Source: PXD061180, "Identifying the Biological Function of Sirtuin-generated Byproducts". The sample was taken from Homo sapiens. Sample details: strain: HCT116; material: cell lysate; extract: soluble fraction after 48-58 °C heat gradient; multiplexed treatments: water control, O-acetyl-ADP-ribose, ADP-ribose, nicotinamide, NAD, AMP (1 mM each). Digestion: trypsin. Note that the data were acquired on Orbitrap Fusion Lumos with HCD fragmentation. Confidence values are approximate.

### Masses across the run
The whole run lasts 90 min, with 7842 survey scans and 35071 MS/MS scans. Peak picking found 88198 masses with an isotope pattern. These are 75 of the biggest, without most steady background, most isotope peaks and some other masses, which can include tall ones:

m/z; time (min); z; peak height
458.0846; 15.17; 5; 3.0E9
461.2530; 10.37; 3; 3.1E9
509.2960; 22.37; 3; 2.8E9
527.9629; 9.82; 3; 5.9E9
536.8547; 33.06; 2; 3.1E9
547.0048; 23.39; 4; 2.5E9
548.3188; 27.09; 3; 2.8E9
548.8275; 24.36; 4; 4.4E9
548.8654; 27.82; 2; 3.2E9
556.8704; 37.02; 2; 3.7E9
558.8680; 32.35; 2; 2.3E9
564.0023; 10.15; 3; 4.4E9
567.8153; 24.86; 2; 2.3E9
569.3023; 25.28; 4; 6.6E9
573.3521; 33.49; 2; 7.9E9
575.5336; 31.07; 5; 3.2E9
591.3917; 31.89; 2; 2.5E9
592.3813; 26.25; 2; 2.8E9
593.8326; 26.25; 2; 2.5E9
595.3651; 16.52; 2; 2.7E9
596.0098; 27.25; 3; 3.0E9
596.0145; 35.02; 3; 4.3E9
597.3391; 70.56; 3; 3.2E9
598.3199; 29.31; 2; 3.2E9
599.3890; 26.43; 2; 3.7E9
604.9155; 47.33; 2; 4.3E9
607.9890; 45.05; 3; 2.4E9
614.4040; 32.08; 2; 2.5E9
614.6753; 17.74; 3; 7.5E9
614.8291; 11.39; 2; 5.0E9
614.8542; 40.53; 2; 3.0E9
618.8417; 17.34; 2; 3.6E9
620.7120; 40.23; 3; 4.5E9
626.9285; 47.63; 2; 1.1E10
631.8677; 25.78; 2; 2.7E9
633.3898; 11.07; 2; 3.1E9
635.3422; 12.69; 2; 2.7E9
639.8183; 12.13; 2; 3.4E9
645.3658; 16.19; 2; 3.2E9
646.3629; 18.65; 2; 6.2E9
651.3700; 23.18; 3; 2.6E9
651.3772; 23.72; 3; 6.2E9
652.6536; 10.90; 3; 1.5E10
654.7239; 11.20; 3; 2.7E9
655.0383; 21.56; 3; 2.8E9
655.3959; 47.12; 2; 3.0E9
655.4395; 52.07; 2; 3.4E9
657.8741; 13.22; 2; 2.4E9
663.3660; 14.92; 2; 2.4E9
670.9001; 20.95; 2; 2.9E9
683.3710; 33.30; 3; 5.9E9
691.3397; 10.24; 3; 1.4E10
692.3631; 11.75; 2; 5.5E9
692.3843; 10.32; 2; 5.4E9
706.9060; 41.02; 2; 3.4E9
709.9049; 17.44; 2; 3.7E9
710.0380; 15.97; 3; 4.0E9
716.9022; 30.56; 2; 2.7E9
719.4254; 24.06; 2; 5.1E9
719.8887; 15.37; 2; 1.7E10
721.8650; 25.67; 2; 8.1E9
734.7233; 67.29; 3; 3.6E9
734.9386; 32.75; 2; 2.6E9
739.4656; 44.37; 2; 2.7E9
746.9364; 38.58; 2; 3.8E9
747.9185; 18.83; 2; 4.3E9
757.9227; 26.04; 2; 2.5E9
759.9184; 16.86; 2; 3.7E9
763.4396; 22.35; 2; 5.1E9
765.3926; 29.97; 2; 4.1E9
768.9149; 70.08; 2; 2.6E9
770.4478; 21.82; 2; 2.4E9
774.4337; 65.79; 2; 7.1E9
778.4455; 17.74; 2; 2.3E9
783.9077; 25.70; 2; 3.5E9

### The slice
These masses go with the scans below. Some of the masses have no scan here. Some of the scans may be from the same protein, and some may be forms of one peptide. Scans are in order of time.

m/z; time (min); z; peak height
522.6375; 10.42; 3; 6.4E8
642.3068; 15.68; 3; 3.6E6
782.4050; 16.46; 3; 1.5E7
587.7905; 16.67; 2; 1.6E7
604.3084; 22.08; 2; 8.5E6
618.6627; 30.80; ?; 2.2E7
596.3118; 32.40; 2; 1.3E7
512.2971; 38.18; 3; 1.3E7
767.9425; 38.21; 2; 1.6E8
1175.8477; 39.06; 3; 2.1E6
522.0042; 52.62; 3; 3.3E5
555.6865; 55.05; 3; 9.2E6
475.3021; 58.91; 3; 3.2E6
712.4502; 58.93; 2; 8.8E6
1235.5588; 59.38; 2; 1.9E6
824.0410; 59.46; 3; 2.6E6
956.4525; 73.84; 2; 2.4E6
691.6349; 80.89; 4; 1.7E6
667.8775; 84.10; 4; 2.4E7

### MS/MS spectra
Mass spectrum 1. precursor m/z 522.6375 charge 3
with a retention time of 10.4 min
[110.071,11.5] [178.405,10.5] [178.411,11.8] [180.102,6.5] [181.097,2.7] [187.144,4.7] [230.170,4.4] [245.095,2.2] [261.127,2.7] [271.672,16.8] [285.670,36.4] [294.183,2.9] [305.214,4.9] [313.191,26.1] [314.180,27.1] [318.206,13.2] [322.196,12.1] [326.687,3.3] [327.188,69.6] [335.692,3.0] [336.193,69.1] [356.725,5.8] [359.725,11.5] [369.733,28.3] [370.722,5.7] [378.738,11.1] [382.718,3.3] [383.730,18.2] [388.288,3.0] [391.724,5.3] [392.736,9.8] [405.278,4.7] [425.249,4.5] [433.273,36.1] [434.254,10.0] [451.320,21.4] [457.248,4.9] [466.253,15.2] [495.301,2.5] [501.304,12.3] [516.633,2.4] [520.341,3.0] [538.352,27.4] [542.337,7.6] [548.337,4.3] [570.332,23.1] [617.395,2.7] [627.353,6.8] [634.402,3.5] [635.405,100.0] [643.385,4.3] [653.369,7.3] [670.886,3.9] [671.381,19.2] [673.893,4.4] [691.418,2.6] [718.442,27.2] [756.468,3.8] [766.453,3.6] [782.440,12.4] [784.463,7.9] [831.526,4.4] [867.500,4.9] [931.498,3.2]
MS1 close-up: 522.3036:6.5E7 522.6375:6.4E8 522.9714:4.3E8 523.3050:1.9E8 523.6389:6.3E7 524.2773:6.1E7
Fragment matches: 451.32 = y1 +K(+304.21) | 538.35 = y2 +S | 635.41 = y3 +P | 318.21 = y3++ | 782.44 = y4 +M(+15.99) | 391.72 = y4++ | 433.27 = b1 +(+304.21)-Q | 570.33 = b2 +H | 285.67 = b2++ | 671.38 = b3 +T | 336.19 = b3++ | 784.46 = b4 +I | 392.74 = b4++ | 931.50 = b5 +M(+15.99) | 466.25 = b5++ | 520.34 = y2-H2O | 617.40 = y3-H2O | 718.44 = y4-CH4SO | 359.73 = y4-CH4SO++ | 382.72 = y4-H2O++ | 831.53 = y5-CH4SO | 653.37 = b3-H2O | 327.19 = b3-H2O++ | 766.45 = b4-H2O | 383.73 = b4-H2O++ | 867.50 = b5-CH4SO | 457.25 = b5-H2O++ | 405.28 = a1 | 542.34 = a2 | 643.39 = a3 | 756.47 = a4 | 501.30 = parent-CH4SO+++ | 516.63 = parent-H2O+++ | 245.10 = internal M(+15.99)P | 261.13 = internal IM(+15.99) | 110.07 = imm(H) | 305.21 = intact tag
Interpretation: (+304.21)-QHTIM(+15.99)PSK(+304.21)
Probability: 99%
Not ruled out: none close

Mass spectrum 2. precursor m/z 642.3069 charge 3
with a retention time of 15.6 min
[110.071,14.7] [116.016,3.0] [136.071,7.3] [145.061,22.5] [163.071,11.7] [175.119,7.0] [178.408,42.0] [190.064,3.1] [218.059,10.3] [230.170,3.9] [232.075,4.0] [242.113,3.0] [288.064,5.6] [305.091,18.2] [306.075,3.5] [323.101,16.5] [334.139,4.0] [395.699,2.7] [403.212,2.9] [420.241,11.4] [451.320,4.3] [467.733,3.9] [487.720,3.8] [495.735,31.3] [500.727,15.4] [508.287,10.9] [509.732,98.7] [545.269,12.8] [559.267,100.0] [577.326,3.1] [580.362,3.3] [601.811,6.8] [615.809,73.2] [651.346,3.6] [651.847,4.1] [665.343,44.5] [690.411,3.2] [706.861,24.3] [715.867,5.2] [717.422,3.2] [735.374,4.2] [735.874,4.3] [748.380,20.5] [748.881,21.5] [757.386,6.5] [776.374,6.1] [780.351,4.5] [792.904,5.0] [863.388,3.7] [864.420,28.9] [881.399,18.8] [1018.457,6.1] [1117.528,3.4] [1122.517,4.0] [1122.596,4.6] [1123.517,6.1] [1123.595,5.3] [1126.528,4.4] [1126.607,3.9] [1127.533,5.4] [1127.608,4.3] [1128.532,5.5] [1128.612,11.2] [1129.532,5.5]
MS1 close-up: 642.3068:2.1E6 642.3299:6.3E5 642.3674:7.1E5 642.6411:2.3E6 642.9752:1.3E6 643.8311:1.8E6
Fragment matches: 163.07 = y2 +GS | 323.10 = y3 +C(+57.02) | 780.35 = b4 | 881.40 = b5 +T | 1018.46 = b6 +H | 509.73 = b6++ | 1117.53 = b7 +V | 559.27 = b7++ | 615.81 = b8++ +I | 665.34 = b9++ +V | 715.87 = b10++ +T | 145.06 = y2-H2O | 305.09 = y3-H2O | 863.39 = b5-H2O | 500.73 = b6-H2O++ | 706.86 = b10-H2O++ | 757.39 = b11-H2O++ | 792.90 = b12-H2O++ | 190.06 = internal GC(+57.02)-CO | 218.06 = internal GC(+57.02) | 232.08 = internal AC(+57.02) | 110.07 = imm(H)
Interpretation: (+304.21)-EEGC(+57.02)THVIVTTAC(+57.02)GS
Probability: 99%
Not ruled out: none close

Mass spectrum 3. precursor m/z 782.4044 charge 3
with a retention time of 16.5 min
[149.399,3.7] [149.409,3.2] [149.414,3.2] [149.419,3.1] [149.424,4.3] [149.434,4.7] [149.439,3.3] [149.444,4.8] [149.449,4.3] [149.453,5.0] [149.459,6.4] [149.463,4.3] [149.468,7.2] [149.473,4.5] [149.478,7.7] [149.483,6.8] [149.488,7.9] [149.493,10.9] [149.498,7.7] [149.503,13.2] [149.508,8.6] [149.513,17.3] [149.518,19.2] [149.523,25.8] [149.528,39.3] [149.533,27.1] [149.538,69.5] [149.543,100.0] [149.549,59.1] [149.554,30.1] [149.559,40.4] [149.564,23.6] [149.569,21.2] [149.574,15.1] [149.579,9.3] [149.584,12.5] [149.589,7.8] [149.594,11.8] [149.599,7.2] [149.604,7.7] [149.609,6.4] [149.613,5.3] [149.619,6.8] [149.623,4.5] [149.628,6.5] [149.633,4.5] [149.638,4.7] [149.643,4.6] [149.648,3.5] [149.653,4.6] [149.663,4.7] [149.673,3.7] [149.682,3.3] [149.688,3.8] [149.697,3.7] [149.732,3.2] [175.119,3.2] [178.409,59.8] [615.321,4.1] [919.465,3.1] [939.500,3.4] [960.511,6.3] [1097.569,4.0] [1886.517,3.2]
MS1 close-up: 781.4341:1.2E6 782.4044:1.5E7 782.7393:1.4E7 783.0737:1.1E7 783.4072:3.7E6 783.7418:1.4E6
Fragment matches: 175.12 = y1 +R | 960.51 = y8 | 1097.57 = y9 +H | 615.32 = y5-NH3
Interpretation: (+304.21)-TQLQENETHSQLTNLER
Probability: 60%
Not ruled out: none close

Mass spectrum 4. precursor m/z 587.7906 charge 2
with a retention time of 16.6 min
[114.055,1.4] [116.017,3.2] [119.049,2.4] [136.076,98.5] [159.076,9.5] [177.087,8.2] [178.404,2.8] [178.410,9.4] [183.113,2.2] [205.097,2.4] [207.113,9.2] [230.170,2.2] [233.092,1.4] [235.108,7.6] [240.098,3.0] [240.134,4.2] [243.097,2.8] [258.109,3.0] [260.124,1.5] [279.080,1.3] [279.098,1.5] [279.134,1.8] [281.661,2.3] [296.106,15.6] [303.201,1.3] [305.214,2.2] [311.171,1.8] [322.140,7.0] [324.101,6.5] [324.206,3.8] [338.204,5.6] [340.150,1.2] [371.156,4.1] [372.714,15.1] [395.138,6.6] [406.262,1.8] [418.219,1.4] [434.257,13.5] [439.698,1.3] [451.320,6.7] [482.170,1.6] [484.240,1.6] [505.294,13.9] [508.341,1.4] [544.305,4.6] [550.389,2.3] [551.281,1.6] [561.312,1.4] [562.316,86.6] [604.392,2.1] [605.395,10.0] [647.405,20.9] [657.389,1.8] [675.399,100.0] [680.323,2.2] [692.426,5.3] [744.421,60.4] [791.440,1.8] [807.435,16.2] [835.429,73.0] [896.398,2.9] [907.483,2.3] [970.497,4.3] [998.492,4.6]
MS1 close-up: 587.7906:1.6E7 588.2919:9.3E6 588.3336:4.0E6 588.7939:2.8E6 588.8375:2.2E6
Fragment matches: 177.09 = y2 +AS | 340.15 = y3 +Y | 434.26 = b1 +(+304.21)-E | 505.29 = b2 +A | 562.32 = b3 +G | 675.40 = b4 +I | 835.43 = b5 +C(+57.02) | 998.49 = b6 +Y | 159.08 = y2-H2O | 322.14 = y3-H2O | 482.17 = y4-H2O | 544.31 = b3-H2O | 657.39 = b4-H2O | 406.26 = a1 | 647.41 = a4 | 807.44 = a5 | 970.50 = a6 | 207.11 = internal YA-CO | 235.11 = internal YA | 296.11 = internal C(+57.02)Y-CO | 324.10 = internal C(+57.02)Y | 395.14 = internal C(+57.02)YA | 136.08 = imm(Y) | 305.21 = intact tag
Interpretation: (+304.21)-EAGIC(+57.02)YAS
Probability: 99%
Not ruled out: none close

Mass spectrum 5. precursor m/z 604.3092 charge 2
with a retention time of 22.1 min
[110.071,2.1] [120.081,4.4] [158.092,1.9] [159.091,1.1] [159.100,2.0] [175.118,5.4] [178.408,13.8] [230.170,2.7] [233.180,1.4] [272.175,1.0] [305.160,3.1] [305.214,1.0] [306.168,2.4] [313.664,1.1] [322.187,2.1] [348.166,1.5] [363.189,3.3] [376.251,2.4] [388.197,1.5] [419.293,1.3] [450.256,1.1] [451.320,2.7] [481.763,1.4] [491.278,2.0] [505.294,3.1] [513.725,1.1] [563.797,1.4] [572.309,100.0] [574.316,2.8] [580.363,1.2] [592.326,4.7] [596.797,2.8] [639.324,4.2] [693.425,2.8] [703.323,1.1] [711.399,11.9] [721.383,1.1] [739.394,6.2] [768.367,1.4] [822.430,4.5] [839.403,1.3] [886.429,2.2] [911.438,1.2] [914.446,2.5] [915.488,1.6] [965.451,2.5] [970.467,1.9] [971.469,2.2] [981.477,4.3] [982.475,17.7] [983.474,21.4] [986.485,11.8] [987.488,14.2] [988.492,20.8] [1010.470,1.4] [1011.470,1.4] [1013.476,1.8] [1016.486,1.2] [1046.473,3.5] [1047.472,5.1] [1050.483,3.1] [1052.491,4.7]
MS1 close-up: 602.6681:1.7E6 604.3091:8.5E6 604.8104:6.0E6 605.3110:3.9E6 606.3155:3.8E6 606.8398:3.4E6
Fragment matches: 175.12 = y1 +R | 322.19 = y2 +F | 703.32 = y5 +SFM(+15.99) | 376.25 = b1 +(+304.21)-A | 505.29 = b2 +E | 592.33 = b3 +S | 739.39 = b4 +F | 886.43 = b5 +M(+15.99) | 158.09 = y1-NH3 | 305.16 = y2-NH3 | 639.32 = y5-CH4SO | 768.37 = y6-CH4SO | 574.32 = b3-H2O | 721.38 = b4-H2O | 822.43 = b5-CH4SO | 711.40 = a4 | 572.31 = parent-CH4SO++ | 120.08 = imm(F) | 305.21 = intact tag
Interpretation: (+304.21)-AESFM(+15.99)FR
Probability: 90%
Not ruled out: none close

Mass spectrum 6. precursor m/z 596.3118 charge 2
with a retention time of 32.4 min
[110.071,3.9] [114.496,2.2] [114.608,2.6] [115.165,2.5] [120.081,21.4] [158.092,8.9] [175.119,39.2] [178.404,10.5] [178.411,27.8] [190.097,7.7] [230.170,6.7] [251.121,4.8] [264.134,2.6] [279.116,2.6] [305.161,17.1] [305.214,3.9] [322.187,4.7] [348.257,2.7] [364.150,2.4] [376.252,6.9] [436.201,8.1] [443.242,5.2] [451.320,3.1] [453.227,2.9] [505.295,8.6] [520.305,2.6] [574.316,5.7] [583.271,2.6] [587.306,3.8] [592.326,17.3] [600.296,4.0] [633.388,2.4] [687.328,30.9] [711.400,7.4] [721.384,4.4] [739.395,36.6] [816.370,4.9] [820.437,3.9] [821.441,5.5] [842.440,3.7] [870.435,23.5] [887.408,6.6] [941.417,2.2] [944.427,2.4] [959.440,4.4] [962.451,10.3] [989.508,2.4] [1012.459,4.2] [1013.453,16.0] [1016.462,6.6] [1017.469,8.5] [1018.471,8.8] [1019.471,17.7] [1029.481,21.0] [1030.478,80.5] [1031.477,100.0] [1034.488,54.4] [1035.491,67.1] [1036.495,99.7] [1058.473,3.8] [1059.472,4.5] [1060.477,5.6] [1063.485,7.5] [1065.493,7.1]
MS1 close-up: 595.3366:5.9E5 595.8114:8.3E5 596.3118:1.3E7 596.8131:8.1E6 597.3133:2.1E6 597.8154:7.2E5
Compared with scan 5, this peptide measures about 15.99 Da lighter. Shared peaks include scan 5's b1, b2, b3, b4, y1 and y2. Shifted by that mass: scan 5's b5 to 870.44, y5 to 687.33.
Fragment matches: 175.12 = y1 +R | 322.19 = y2 +F | 453.23 = y3 +M | 600.30 = y4 +F | 687.33 = y5 +S | 816.37 = y6 +E | 376.25 = b1 +(+304.21)-A | 505.30 = b2 +E | 592.33 = b3 +S | 739.40 = b4 +F | 870.44 = b5 +M | 158.09 = y1-NH3 | 305.16 = y2-NH3 | 436.20 = y3-NH3 | 583.27 = y4-NH3 | 574.32 = b3-H2O | 721.38 = b4-H2O | 348.26 = a1 | 711.40 = a4 | 842.44 = a5 | 587.31 = parent-H2O++ | 364.15 = internal ESF | 120.08 = imm(F) | 305.21 = intact tag
Interpretation: (+304.21)-AESFMFR
Probability: 99%
Not ruled out: none close

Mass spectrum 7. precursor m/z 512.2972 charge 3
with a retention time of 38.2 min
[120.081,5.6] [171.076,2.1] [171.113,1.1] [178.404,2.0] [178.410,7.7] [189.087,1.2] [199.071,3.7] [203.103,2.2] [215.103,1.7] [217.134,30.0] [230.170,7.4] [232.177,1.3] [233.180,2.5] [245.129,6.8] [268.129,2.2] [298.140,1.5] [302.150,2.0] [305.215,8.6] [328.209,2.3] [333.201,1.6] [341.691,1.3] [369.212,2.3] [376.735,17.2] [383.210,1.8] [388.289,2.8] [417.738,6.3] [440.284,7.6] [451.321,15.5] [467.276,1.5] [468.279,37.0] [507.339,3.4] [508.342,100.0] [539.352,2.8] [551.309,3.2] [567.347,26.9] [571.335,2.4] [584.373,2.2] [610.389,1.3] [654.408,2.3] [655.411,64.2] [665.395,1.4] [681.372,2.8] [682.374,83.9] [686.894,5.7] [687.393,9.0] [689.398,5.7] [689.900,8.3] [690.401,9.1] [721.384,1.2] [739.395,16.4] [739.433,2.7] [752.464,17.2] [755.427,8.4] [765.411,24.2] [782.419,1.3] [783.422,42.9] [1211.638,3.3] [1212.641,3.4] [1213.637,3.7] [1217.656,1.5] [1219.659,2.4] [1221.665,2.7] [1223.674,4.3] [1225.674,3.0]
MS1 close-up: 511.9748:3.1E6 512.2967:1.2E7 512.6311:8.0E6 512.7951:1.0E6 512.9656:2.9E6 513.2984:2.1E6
Fragment matches: 451.32 = y1 +K(+304.21) | 508.34 = y2 +G | 655.41 = y3 +F | 328.21 = y3++ | 752.46 = y4 +P | 376.74 = y4++ | 468.28 = b1 +(+304.21)-Y | 567.35 = b2 +V | 682.37 = b3 +D | 783.42 = b4 +T | 765.41 = b4-H2O | 440.28 = a1 | 539.35 = a2 | 755.43 = a4 | 215.10 = internal VD | 217.13 = internal PF-CO | 245.13 = internal PF | 302.15 = internal PFG | 120.08 = imm(F) | 305.22 = intact tag
Interpretation: (+304.21)-YVDTPFGK(+304.21)
Probability: 99%
Not ruled out: none close

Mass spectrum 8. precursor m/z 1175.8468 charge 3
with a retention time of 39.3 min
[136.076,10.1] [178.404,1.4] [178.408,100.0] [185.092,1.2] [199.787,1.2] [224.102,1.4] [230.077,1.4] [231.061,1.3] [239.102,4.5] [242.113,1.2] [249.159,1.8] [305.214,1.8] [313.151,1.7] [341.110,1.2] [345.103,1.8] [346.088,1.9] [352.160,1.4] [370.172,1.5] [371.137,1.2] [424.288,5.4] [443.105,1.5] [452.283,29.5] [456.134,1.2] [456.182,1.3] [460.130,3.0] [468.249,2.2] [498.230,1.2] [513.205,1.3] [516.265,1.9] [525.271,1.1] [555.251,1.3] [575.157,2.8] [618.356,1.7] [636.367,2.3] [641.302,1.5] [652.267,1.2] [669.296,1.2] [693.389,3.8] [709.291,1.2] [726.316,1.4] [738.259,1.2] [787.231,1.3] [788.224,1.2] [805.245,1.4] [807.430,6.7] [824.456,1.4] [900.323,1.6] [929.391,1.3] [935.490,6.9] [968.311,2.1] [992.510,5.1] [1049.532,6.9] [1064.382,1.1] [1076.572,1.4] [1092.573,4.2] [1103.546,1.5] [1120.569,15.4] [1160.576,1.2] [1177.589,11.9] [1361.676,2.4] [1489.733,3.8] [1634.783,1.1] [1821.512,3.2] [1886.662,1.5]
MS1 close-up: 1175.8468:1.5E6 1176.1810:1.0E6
Fragment matches: no ion series assigned
Interpretation: no confident match

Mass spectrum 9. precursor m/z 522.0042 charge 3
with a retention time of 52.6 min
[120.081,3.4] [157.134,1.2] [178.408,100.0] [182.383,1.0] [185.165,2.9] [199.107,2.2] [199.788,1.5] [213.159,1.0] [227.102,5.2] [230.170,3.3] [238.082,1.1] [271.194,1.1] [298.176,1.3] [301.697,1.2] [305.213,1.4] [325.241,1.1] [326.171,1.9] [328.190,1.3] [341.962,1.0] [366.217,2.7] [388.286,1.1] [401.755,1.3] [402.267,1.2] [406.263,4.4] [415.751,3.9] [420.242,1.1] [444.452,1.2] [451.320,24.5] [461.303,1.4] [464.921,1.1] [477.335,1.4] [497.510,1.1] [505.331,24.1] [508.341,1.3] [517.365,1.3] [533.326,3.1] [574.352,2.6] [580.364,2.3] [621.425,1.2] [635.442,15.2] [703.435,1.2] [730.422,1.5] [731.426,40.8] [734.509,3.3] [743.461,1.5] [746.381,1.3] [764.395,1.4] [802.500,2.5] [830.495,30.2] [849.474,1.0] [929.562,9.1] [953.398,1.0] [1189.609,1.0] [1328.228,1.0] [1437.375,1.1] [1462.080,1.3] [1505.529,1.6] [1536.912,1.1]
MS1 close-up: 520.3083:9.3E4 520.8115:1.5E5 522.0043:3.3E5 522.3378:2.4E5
Fragment matches: 451.32 = y1 +K(+304.21) | 635.44 = y3 +LA | 734.51 = y4 +V | 406.26 = b1 +(+304.21)-T | 505.33 = b2 +V | 731.43 = b4 +PE | 830.50 = b5 +V | 929.56 = b6 +V | 477.34 = a2 | 703.44 = a4 | 802.50 = a5 | 185.17 = internal VL-CO | 199.11 = internal PE-CO | 213.16 = internal VL | 227.10 = internal PE | 326.17 = internal VPE | 328.19 = internal EVV | 305.21 = intact tag
Interpretation: (+304.21)-TVPEVVLAK(+304.21)
Probability: 99%
Not ruled out: none close

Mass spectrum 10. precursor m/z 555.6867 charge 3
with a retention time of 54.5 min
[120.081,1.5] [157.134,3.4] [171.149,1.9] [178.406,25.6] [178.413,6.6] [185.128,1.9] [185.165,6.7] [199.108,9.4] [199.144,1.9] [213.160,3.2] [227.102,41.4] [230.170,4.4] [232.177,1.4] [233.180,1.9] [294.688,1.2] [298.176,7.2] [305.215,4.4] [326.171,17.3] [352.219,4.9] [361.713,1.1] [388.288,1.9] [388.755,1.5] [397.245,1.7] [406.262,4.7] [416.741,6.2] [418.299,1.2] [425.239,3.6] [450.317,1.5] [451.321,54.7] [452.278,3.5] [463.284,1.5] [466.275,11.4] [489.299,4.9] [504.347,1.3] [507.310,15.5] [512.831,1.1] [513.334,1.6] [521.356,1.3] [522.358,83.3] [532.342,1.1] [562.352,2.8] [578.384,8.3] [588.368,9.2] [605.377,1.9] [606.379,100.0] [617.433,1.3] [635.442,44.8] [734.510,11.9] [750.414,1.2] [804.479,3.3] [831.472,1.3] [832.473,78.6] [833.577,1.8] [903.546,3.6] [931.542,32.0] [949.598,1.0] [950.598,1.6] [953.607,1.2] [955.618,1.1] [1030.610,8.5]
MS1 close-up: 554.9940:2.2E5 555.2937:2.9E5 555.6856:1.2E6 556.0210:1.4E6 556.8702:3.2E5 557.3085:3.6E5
Relative to scan 9, the neutral mass is about 101.05 Da heavier. Recurring here: scan 9's b1, y1, y3 and y4. Moved by the same mass: that scan's b2 to 606.38 (b3 here), b4 to 832.47 (b5 here), b5 to 931.54 (b6 here), b6 to 1030.61 (b7 here).
Fragment matches: 451.32 = y1 +K(+304.21) | 522.36 = y2 +A | 635.44 = y3 +L | 734.51 = y4 +V | 833.58 = y5 +V | 406.26 = b1 +(+304.21)-T | 507.31 = b2 +T | 606.38 = b3 +V | 832.47 = b5 +PE | 931.54 = b6 +V | 1030.61 = b7 +V | 504.35 = y2-H2O | 617.43 = y3-H2O | 489.30 = b2-H2O | 588.37 = b3-H2O | 578.38 = a3 | 804.48 = a5 | 903.55 = a6 | 157.13 = internal LA-CO | 171.15 = internal VV-CO | 185.13 = internal LA | 185.17 = internal VL-CO | 199.11 = internal PE-CO | 199.14 = internal VV | 213.16 = internal VL | 227.10 = internal PE | 298.18 = internal TVP | 326.17 = internal VPE | 425.24 = internal VPEV | 305.22 = intact tag
Interpretation: (+304.21)-TTVPEVVLAK(+304.21)
Probability: 99%
Not ruled out: none close

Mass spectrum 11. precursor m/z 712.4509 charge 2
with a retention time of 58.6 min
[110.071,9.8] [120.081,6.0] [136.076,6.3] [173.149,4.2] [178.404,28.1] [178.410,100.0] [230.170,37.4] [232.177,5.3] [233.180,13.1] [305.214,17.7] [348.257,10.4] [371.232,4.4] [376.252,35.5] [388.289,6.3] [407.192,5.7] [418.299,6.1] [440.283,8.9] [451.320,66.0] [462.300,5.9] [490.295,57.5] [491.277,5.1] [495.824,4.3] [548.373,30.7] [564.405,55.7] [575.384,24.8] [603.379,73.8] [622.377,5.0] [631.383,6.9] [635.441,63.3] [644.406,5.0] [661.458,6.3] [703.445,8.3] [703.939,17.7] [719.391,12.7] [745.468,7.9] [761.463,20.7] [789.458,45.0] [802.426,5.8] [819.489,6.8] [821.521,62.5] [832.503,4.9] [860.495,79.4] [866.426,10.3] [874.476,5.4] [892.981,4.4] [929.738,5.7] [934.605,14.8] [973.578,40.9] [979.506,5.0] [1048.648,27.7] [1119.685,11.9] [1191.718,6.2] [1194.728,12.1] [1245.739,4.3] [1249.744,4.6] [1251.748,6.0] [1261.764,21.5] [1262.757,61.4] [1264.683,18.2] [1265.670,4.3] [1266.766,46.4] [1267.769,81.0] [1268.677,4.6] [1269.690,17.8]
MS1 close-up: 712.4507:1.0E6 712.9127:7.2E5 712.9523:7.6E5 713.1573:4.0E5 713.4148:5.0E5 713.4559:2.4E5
Fragment matches: 451.32 = y1 +K(+304.21) | 564.41 = y2 +L | 635.44 = y3 +A | 821.52 = y4 +W | 934.61 = y5 +I | 1048.65 = y6 +N | 376.25 = b1 +(+304.21)-A | 490.30 = b2 +N | 603.38 = b3 +I | 789.46 = b4 +W | 860.50 = b5 +A | 973.58 = b6 +L | 348.26 = a1 | 462.30 = a2 | 575.38 = a3 | 761.46 = a4 | 832.50 = a5 | 703.45 = parent-H2O++ | 703.94 = parent-NH3++ | 305.21 = intact tag
Interpretation: (+304.21)-ANIWALK(+304.21)
Probability: 99%
Not ruled out: none close

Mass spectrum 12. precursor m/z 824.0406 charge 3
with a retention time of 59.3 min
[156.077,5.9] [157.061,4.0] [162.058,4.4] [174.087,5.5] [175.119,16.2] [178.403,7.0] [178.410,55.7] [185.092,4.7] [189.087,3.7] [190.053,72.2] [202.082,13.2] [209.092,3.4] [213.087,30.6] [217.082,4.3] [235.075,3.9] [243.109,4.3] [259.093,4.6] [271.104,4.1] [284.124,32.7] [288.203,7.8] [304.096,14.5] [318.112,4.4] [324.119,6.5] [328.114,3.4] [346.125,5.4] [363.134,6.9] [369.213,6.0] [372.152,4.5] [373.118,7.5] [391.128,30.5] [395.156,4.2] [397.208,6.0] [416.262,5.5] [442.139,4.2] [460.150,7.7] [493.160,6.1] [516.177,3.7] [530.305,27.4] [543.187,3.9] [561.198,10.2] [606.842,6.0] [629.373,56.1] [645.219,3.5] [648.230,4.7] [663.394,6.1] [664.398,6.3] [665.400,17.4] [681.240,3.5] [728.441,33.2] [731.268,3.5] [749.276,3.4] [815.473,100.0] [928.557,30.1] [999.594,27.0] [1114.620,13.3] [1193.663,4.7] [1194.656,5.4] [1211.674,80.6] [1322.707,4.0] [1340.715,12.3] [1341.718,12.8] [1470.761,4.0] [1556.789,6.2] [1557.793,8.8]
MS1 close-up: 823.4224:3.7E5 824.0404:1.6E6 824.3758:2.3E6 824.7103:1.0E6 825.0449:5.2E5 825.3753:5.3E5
Fragment matches: 175.12 = y1 +R | 288.20 = y2 +L | 416.26 = y3 +Q | 530.31 = y4 +N | 629.37 = y5 +V | 728.44 = y6 +V | 815.47 = y7 +S | 928.56 = y8 +L | 999.59 = y9 +A | 1114.62 = y10 +D | 1211.67 = y11 +P | 1340.72 = y12 +E | 1556.79 = y14 +SE | 190.05 = b1 +(+42.01)-M(+15.99) | 304.10 = b2 +N | 391.13 = b3 +S | 1193.66 = y11-H2O | 1194.66 = y11-NH3 | 1322.71 = y12-H2O | 373.12 = b3-H2O | 460.15 = b4-H2O | 561.20 = b5-H2O | 648.23 = b6-H2O | 749.28 = b7-H2O | 162.06 = a1 | 363.13 = a3 | 174.09 = internal NS-CO | 185.09 = internal PD-CO | 189.09 = internal ST | 202.08 = internal NS | 213.09 = internal PD | 217.08 = internal SE | 235.08 = internal M(+15.99)S | 243.11 = internal NQ | 259.09 = internal EE | 284.12 = internal PDA | 328.11 = internal SEE-H2O | 346.13 = internal SEE | 397.21 = internal PDAL | 493.16 = internal M(+15.99)SEE | 1341.72 = y12 13C | 1557.79 = y14 13C
Interpretation: (+42.01)-M(+15.99)NSSTSTM(+15.99)SEEPDALSVVNQLR
Probability: 99%
Not ruled out: none close

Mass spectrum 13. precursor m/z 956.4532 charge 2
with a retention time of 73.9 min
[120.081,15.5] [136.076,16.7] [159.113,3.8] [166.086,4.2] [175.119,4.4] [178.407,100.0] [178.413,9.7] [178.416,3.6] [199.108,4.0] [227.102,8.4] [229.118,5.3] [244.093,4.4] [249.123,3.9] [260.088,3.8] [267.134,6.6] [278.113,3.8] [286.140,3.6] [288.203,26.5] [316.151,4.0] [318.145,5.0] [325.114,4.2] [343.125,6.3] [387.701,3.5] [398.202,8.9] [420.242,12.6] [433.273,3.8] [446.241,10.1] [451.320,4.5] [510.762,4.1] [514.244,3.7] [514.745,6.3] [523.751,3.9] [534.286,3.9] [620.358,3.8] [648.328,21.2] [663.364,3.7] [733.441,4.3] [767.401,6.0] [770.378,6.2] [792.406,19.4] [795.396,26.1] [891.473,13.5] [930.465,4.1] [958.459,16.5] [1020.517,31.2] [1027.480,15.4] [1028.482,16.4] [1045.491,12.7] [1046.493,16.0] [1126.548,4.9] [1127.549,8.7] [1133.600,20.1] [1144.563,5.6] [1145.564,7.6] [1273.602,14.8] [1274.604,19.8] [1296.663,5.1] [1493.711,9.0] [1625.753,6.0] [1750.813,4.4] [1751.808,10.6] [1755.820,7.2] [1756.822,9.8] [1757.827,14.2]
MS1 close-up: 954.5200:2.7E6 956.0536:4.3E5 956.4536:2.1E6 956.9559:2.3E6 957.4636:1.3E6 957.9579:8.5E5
Fragment matches: 166.09 = y1 +F | 267.13 = y2 +T | 420.24 = b1 +(+304.21)-D | 534.29 = b2 +N | 648.33 = b3 +N | 795.40 = b4 +F | 958.46 = b5 +Y | 1045.49 = b6 +S | 1144.56 = b7 +V | 1273.60 = b8 +E | 249.12 = y2-H2O | 1027.48 = b6-H2O | 1126.55 = b7-H2O | 767.40 = a4 | 930.47 = a5 | 260.09 = internal GDS | 286.14 = internal IGD | 316.15 = internal SVE | 120.08 = imm(F) | 136.08 = imm(Y) | 1028.48 = b6-H2O 13C | 1046.49 = b6 13C | 1145.56 = b7 13C | 1274.60 = b8 13C
Interpretation: (+304.21)-DNNFYSVEIGDSTF
Probability: 99%
Not ruled out: none close

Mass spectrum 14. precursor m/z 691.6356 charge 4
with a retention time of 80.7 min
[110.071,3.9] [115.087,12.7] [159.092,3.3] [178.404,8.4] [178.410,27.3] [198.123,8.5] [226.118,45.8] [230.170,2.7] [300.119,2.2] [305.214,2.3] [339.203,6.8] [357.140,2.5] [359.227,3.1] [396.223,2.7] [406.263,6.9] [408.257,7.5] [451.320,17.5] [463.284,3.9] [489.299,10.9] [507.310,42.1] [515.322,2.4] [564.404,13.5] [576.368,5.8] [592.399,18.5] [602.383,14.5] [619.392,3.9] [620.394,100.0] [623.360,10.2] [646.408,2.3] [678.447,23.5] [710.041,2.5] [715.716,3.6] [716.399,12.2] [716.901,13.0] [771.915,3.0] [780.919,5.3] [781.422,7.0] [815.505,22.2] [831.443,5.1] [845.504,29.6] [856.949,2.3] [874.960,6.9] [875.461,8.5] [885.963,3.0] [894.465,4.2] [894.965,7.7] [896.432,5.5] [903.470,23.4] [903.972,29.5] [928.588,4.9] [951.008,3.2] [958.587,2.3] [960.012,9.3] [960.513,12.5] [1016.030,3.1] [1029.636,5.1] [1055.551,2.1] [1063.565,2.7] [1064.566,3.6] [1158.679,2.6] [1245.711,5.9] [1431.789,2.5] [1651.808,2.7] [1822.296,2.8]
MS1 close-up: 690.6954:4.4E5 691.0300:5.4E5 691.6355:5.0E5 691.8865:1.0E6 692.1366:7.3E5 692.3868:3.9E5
Fragment matches: 451.32 = y1 +K(+304.21) | 564.40 = y2 +L | 678.45 = y3 +N | 815.51 = y4 +H | 408.26 = y4++ | 928.59 = y5 +L | 1029.64 = y6 +T | 515.32 = y6++ | 1158.68 = y7 +E | 1245.71 = y8 +S | 623.36 = y8++ | 1431.79 = y9 +W | 716.40 = y9++ | 780.92 = y10++ +E | 831.44 = y11++ +T | 874.96 = y12++ +S | 903.47 = y13++ +G | 960.01 = y14++ +I | 406.26 = b1 +(+304.21)-T | 507.31 = b2 +T | 620.39 = b3 +I | 845.50 = b5 +PQ | 958.59 = b6 +I | 771.92 = y10-H2O++ | 894.47 = y13-H2O++ | 894.97 = y13-NH3++ | 951.01 = y14-H2O++ | 1063.57 = y16-H2O++ | 489.30 = b2-H2O | 602.38 = b3-H2O | 592.40 = a3 | 198.12 = internal PQ-CO | 226.12 = internal PQ | 339.20 = internal IPQ | 396.22 = internal PQIG | 110.07 = imm(H) | 159.09 = imm(W) | 305.21 = intact tag | 716.90 = y9++ 13C | 781.42 = y10++ 13C | 875.46 = y12++ 13C | 903.97 = y13++ 13C | 960.51 = y14++ 13C
Interpretation: (+304.21)-TTIPQIGSTEWSETLHNLK(+304.21)
Probability: 99%
Not ruled out: none close

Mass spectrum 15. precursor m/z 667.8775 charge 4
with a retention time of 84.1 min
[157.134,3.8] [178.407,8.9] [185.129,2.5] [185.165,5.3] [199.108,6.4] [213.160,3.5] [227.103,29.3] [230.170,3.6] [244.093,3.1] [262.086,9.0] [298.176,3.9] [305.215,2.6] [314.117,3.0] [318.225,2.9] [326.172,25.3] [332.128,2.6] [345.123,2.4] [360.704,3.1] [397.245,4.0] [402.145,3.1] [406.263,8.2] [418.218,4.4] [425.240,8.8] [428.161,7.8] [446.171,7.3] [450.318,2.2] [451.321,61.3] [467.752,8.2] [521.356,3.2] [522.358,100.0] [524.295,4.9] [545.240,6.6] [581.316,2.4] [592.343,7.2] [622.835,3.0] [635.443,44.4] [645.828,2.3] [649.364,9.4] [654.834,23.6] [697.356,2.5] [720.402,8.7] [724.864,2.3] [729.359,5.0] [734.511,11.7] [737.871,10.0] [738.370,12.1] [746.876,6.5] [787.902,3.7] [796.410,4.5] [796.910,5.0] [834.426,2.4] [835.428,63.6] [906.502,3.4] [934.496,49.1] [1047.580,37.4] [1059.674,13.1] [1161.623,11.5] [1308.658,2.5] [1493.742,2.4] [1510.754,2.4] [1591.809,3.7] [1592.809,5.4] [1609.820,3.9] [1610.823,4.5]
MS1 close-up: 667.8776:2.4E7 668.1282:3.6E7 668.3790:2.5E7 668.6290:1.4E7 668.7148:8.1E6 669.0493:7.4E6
Against scan 10, the neutral mass is about 1003.44 Da heavier. Recurring here: that scan's b1, y1, y2, y3 and y4. Moved by the same mass: scan 10's b2 to 1510.75 (b11 here), b3 to 1609.82 (b12 here).
Fragment matches: 451.32 = y1 +K(+304.21) | 522.36 = y2 +A | 635.44 = y3 +L | 318.23 = y3++ | 734.51 = y4 +V | 1059.67 = y7 +PEV | 406.26 = b1 +(+304.21)-T | 592.34 = b2 +W | 649.36 = b3 +G | 720.40 = b4 +A | 835.43 = b5 +D | 934.50 = b6 +V | 1047.58 = b7 +I | 1161.62 = b8 +N | 1308.66 = b9 +M(+15.99) | 1510.75 = b11 +TT | 1609.82 = b12 +V | 1493.74 = b11-NH3 | 1591.81 = b12-H2O | 1592.81 = b12-NH3 | 906.50 = a6 | 157.13 = internal LA-CO | 185.13 = internal LA | 185.17 = internal VI-CO | 199.11 = internal PE-CO | 213.16 = internal VI | 227.10 = internal PE | 244.09 = internal GAD | 262.09 = internal NM(+15.99) | 298.18 = internal TVP | 326.17 = internal VPE | 425.24 = internal VPEV | 305.22 = intact tag | 1610.82 = b12 13C
Interpretation: (+304.21)-TWGADVINM(+15.99)TTVPEVVLAK(+304.21)
Probability: 99%
Not ruled out: none close

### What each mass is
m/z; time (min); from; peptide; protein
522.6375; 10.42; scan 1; (+304.21)-QHTIM(+15.99)PSK(+304.21); MTAP
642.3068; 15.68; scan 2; (+304.21)-EEGC(+57.02)THVIVTTAC(+57.02)GS; MTAP
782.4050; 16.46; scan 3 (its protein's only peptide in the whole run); (+304.21)-TQLQENETHSQLTNLER (uncertain); IFT74, if the peptide is right (rests on one peptide)
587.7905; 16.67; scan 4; (+304.21)-EAGIC(+57.02)YAS; MTAP
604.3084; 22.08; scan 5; (+304.21)-AESFM(+15.99)FR; MTAP
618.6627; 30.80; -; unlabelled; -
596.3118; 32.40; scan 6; (+304.21)-AESFMFR; MTAP
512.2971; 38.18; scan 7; (+304.21)-YVDTPFGK(+304.21); MTAP
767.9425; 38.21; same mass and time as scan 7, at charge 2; (+304.21)-YVDTPFGK(+304.21); MTAP
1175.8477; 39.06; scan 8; unlabelled; -
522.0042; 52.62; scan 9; (+304.21)-TVPEVVLAK(+304.21); MTAP
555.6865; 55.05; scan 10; (+304.21)-TTVPEVVLAK(+304.21); MTAP
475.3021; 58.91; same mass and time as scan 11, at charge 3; (+304.21)-ANIWALK(+304.21); MTAP
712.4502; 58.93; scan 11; (+304.21)-ANIWALK(+304.21); MTAP
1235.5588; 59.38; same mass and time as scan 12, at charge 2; (+42.01)-M(+15.99)NSSTSTM(+15.99)SEEPDALSVVNQLR; ARMC1
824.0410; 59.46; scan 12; (+42.01)-M(+15.99)NSSTSTM(+15.99)SEEPDALSVVNQLR; ARMC1
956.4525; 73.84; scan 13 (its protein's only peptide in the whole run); (+304.21)-DNNFYSVEIGDSTF; MAPK8 (or a close relative) (rests on one peptide)
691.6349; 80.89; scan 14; (+304.21)-TTIPQIGSTEWSETLHNLK(+304.21); MTAP
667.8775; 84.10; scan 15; (+304.21)-TWGADVINM(+15.99)TTVPEVVLAK(+304.21); MTAP

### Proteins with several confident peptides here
- Scans 1, 2, 4, 5, 6, 7, 9, 10, 11, 14 and 15: 10 peptides of S-methyl-5'-thioadenosine phosphorylase (MTAP, Q13126). These scans cover residues 33-40, 64-71, 76-97, 181-214 and 253-271 of its 283 residues.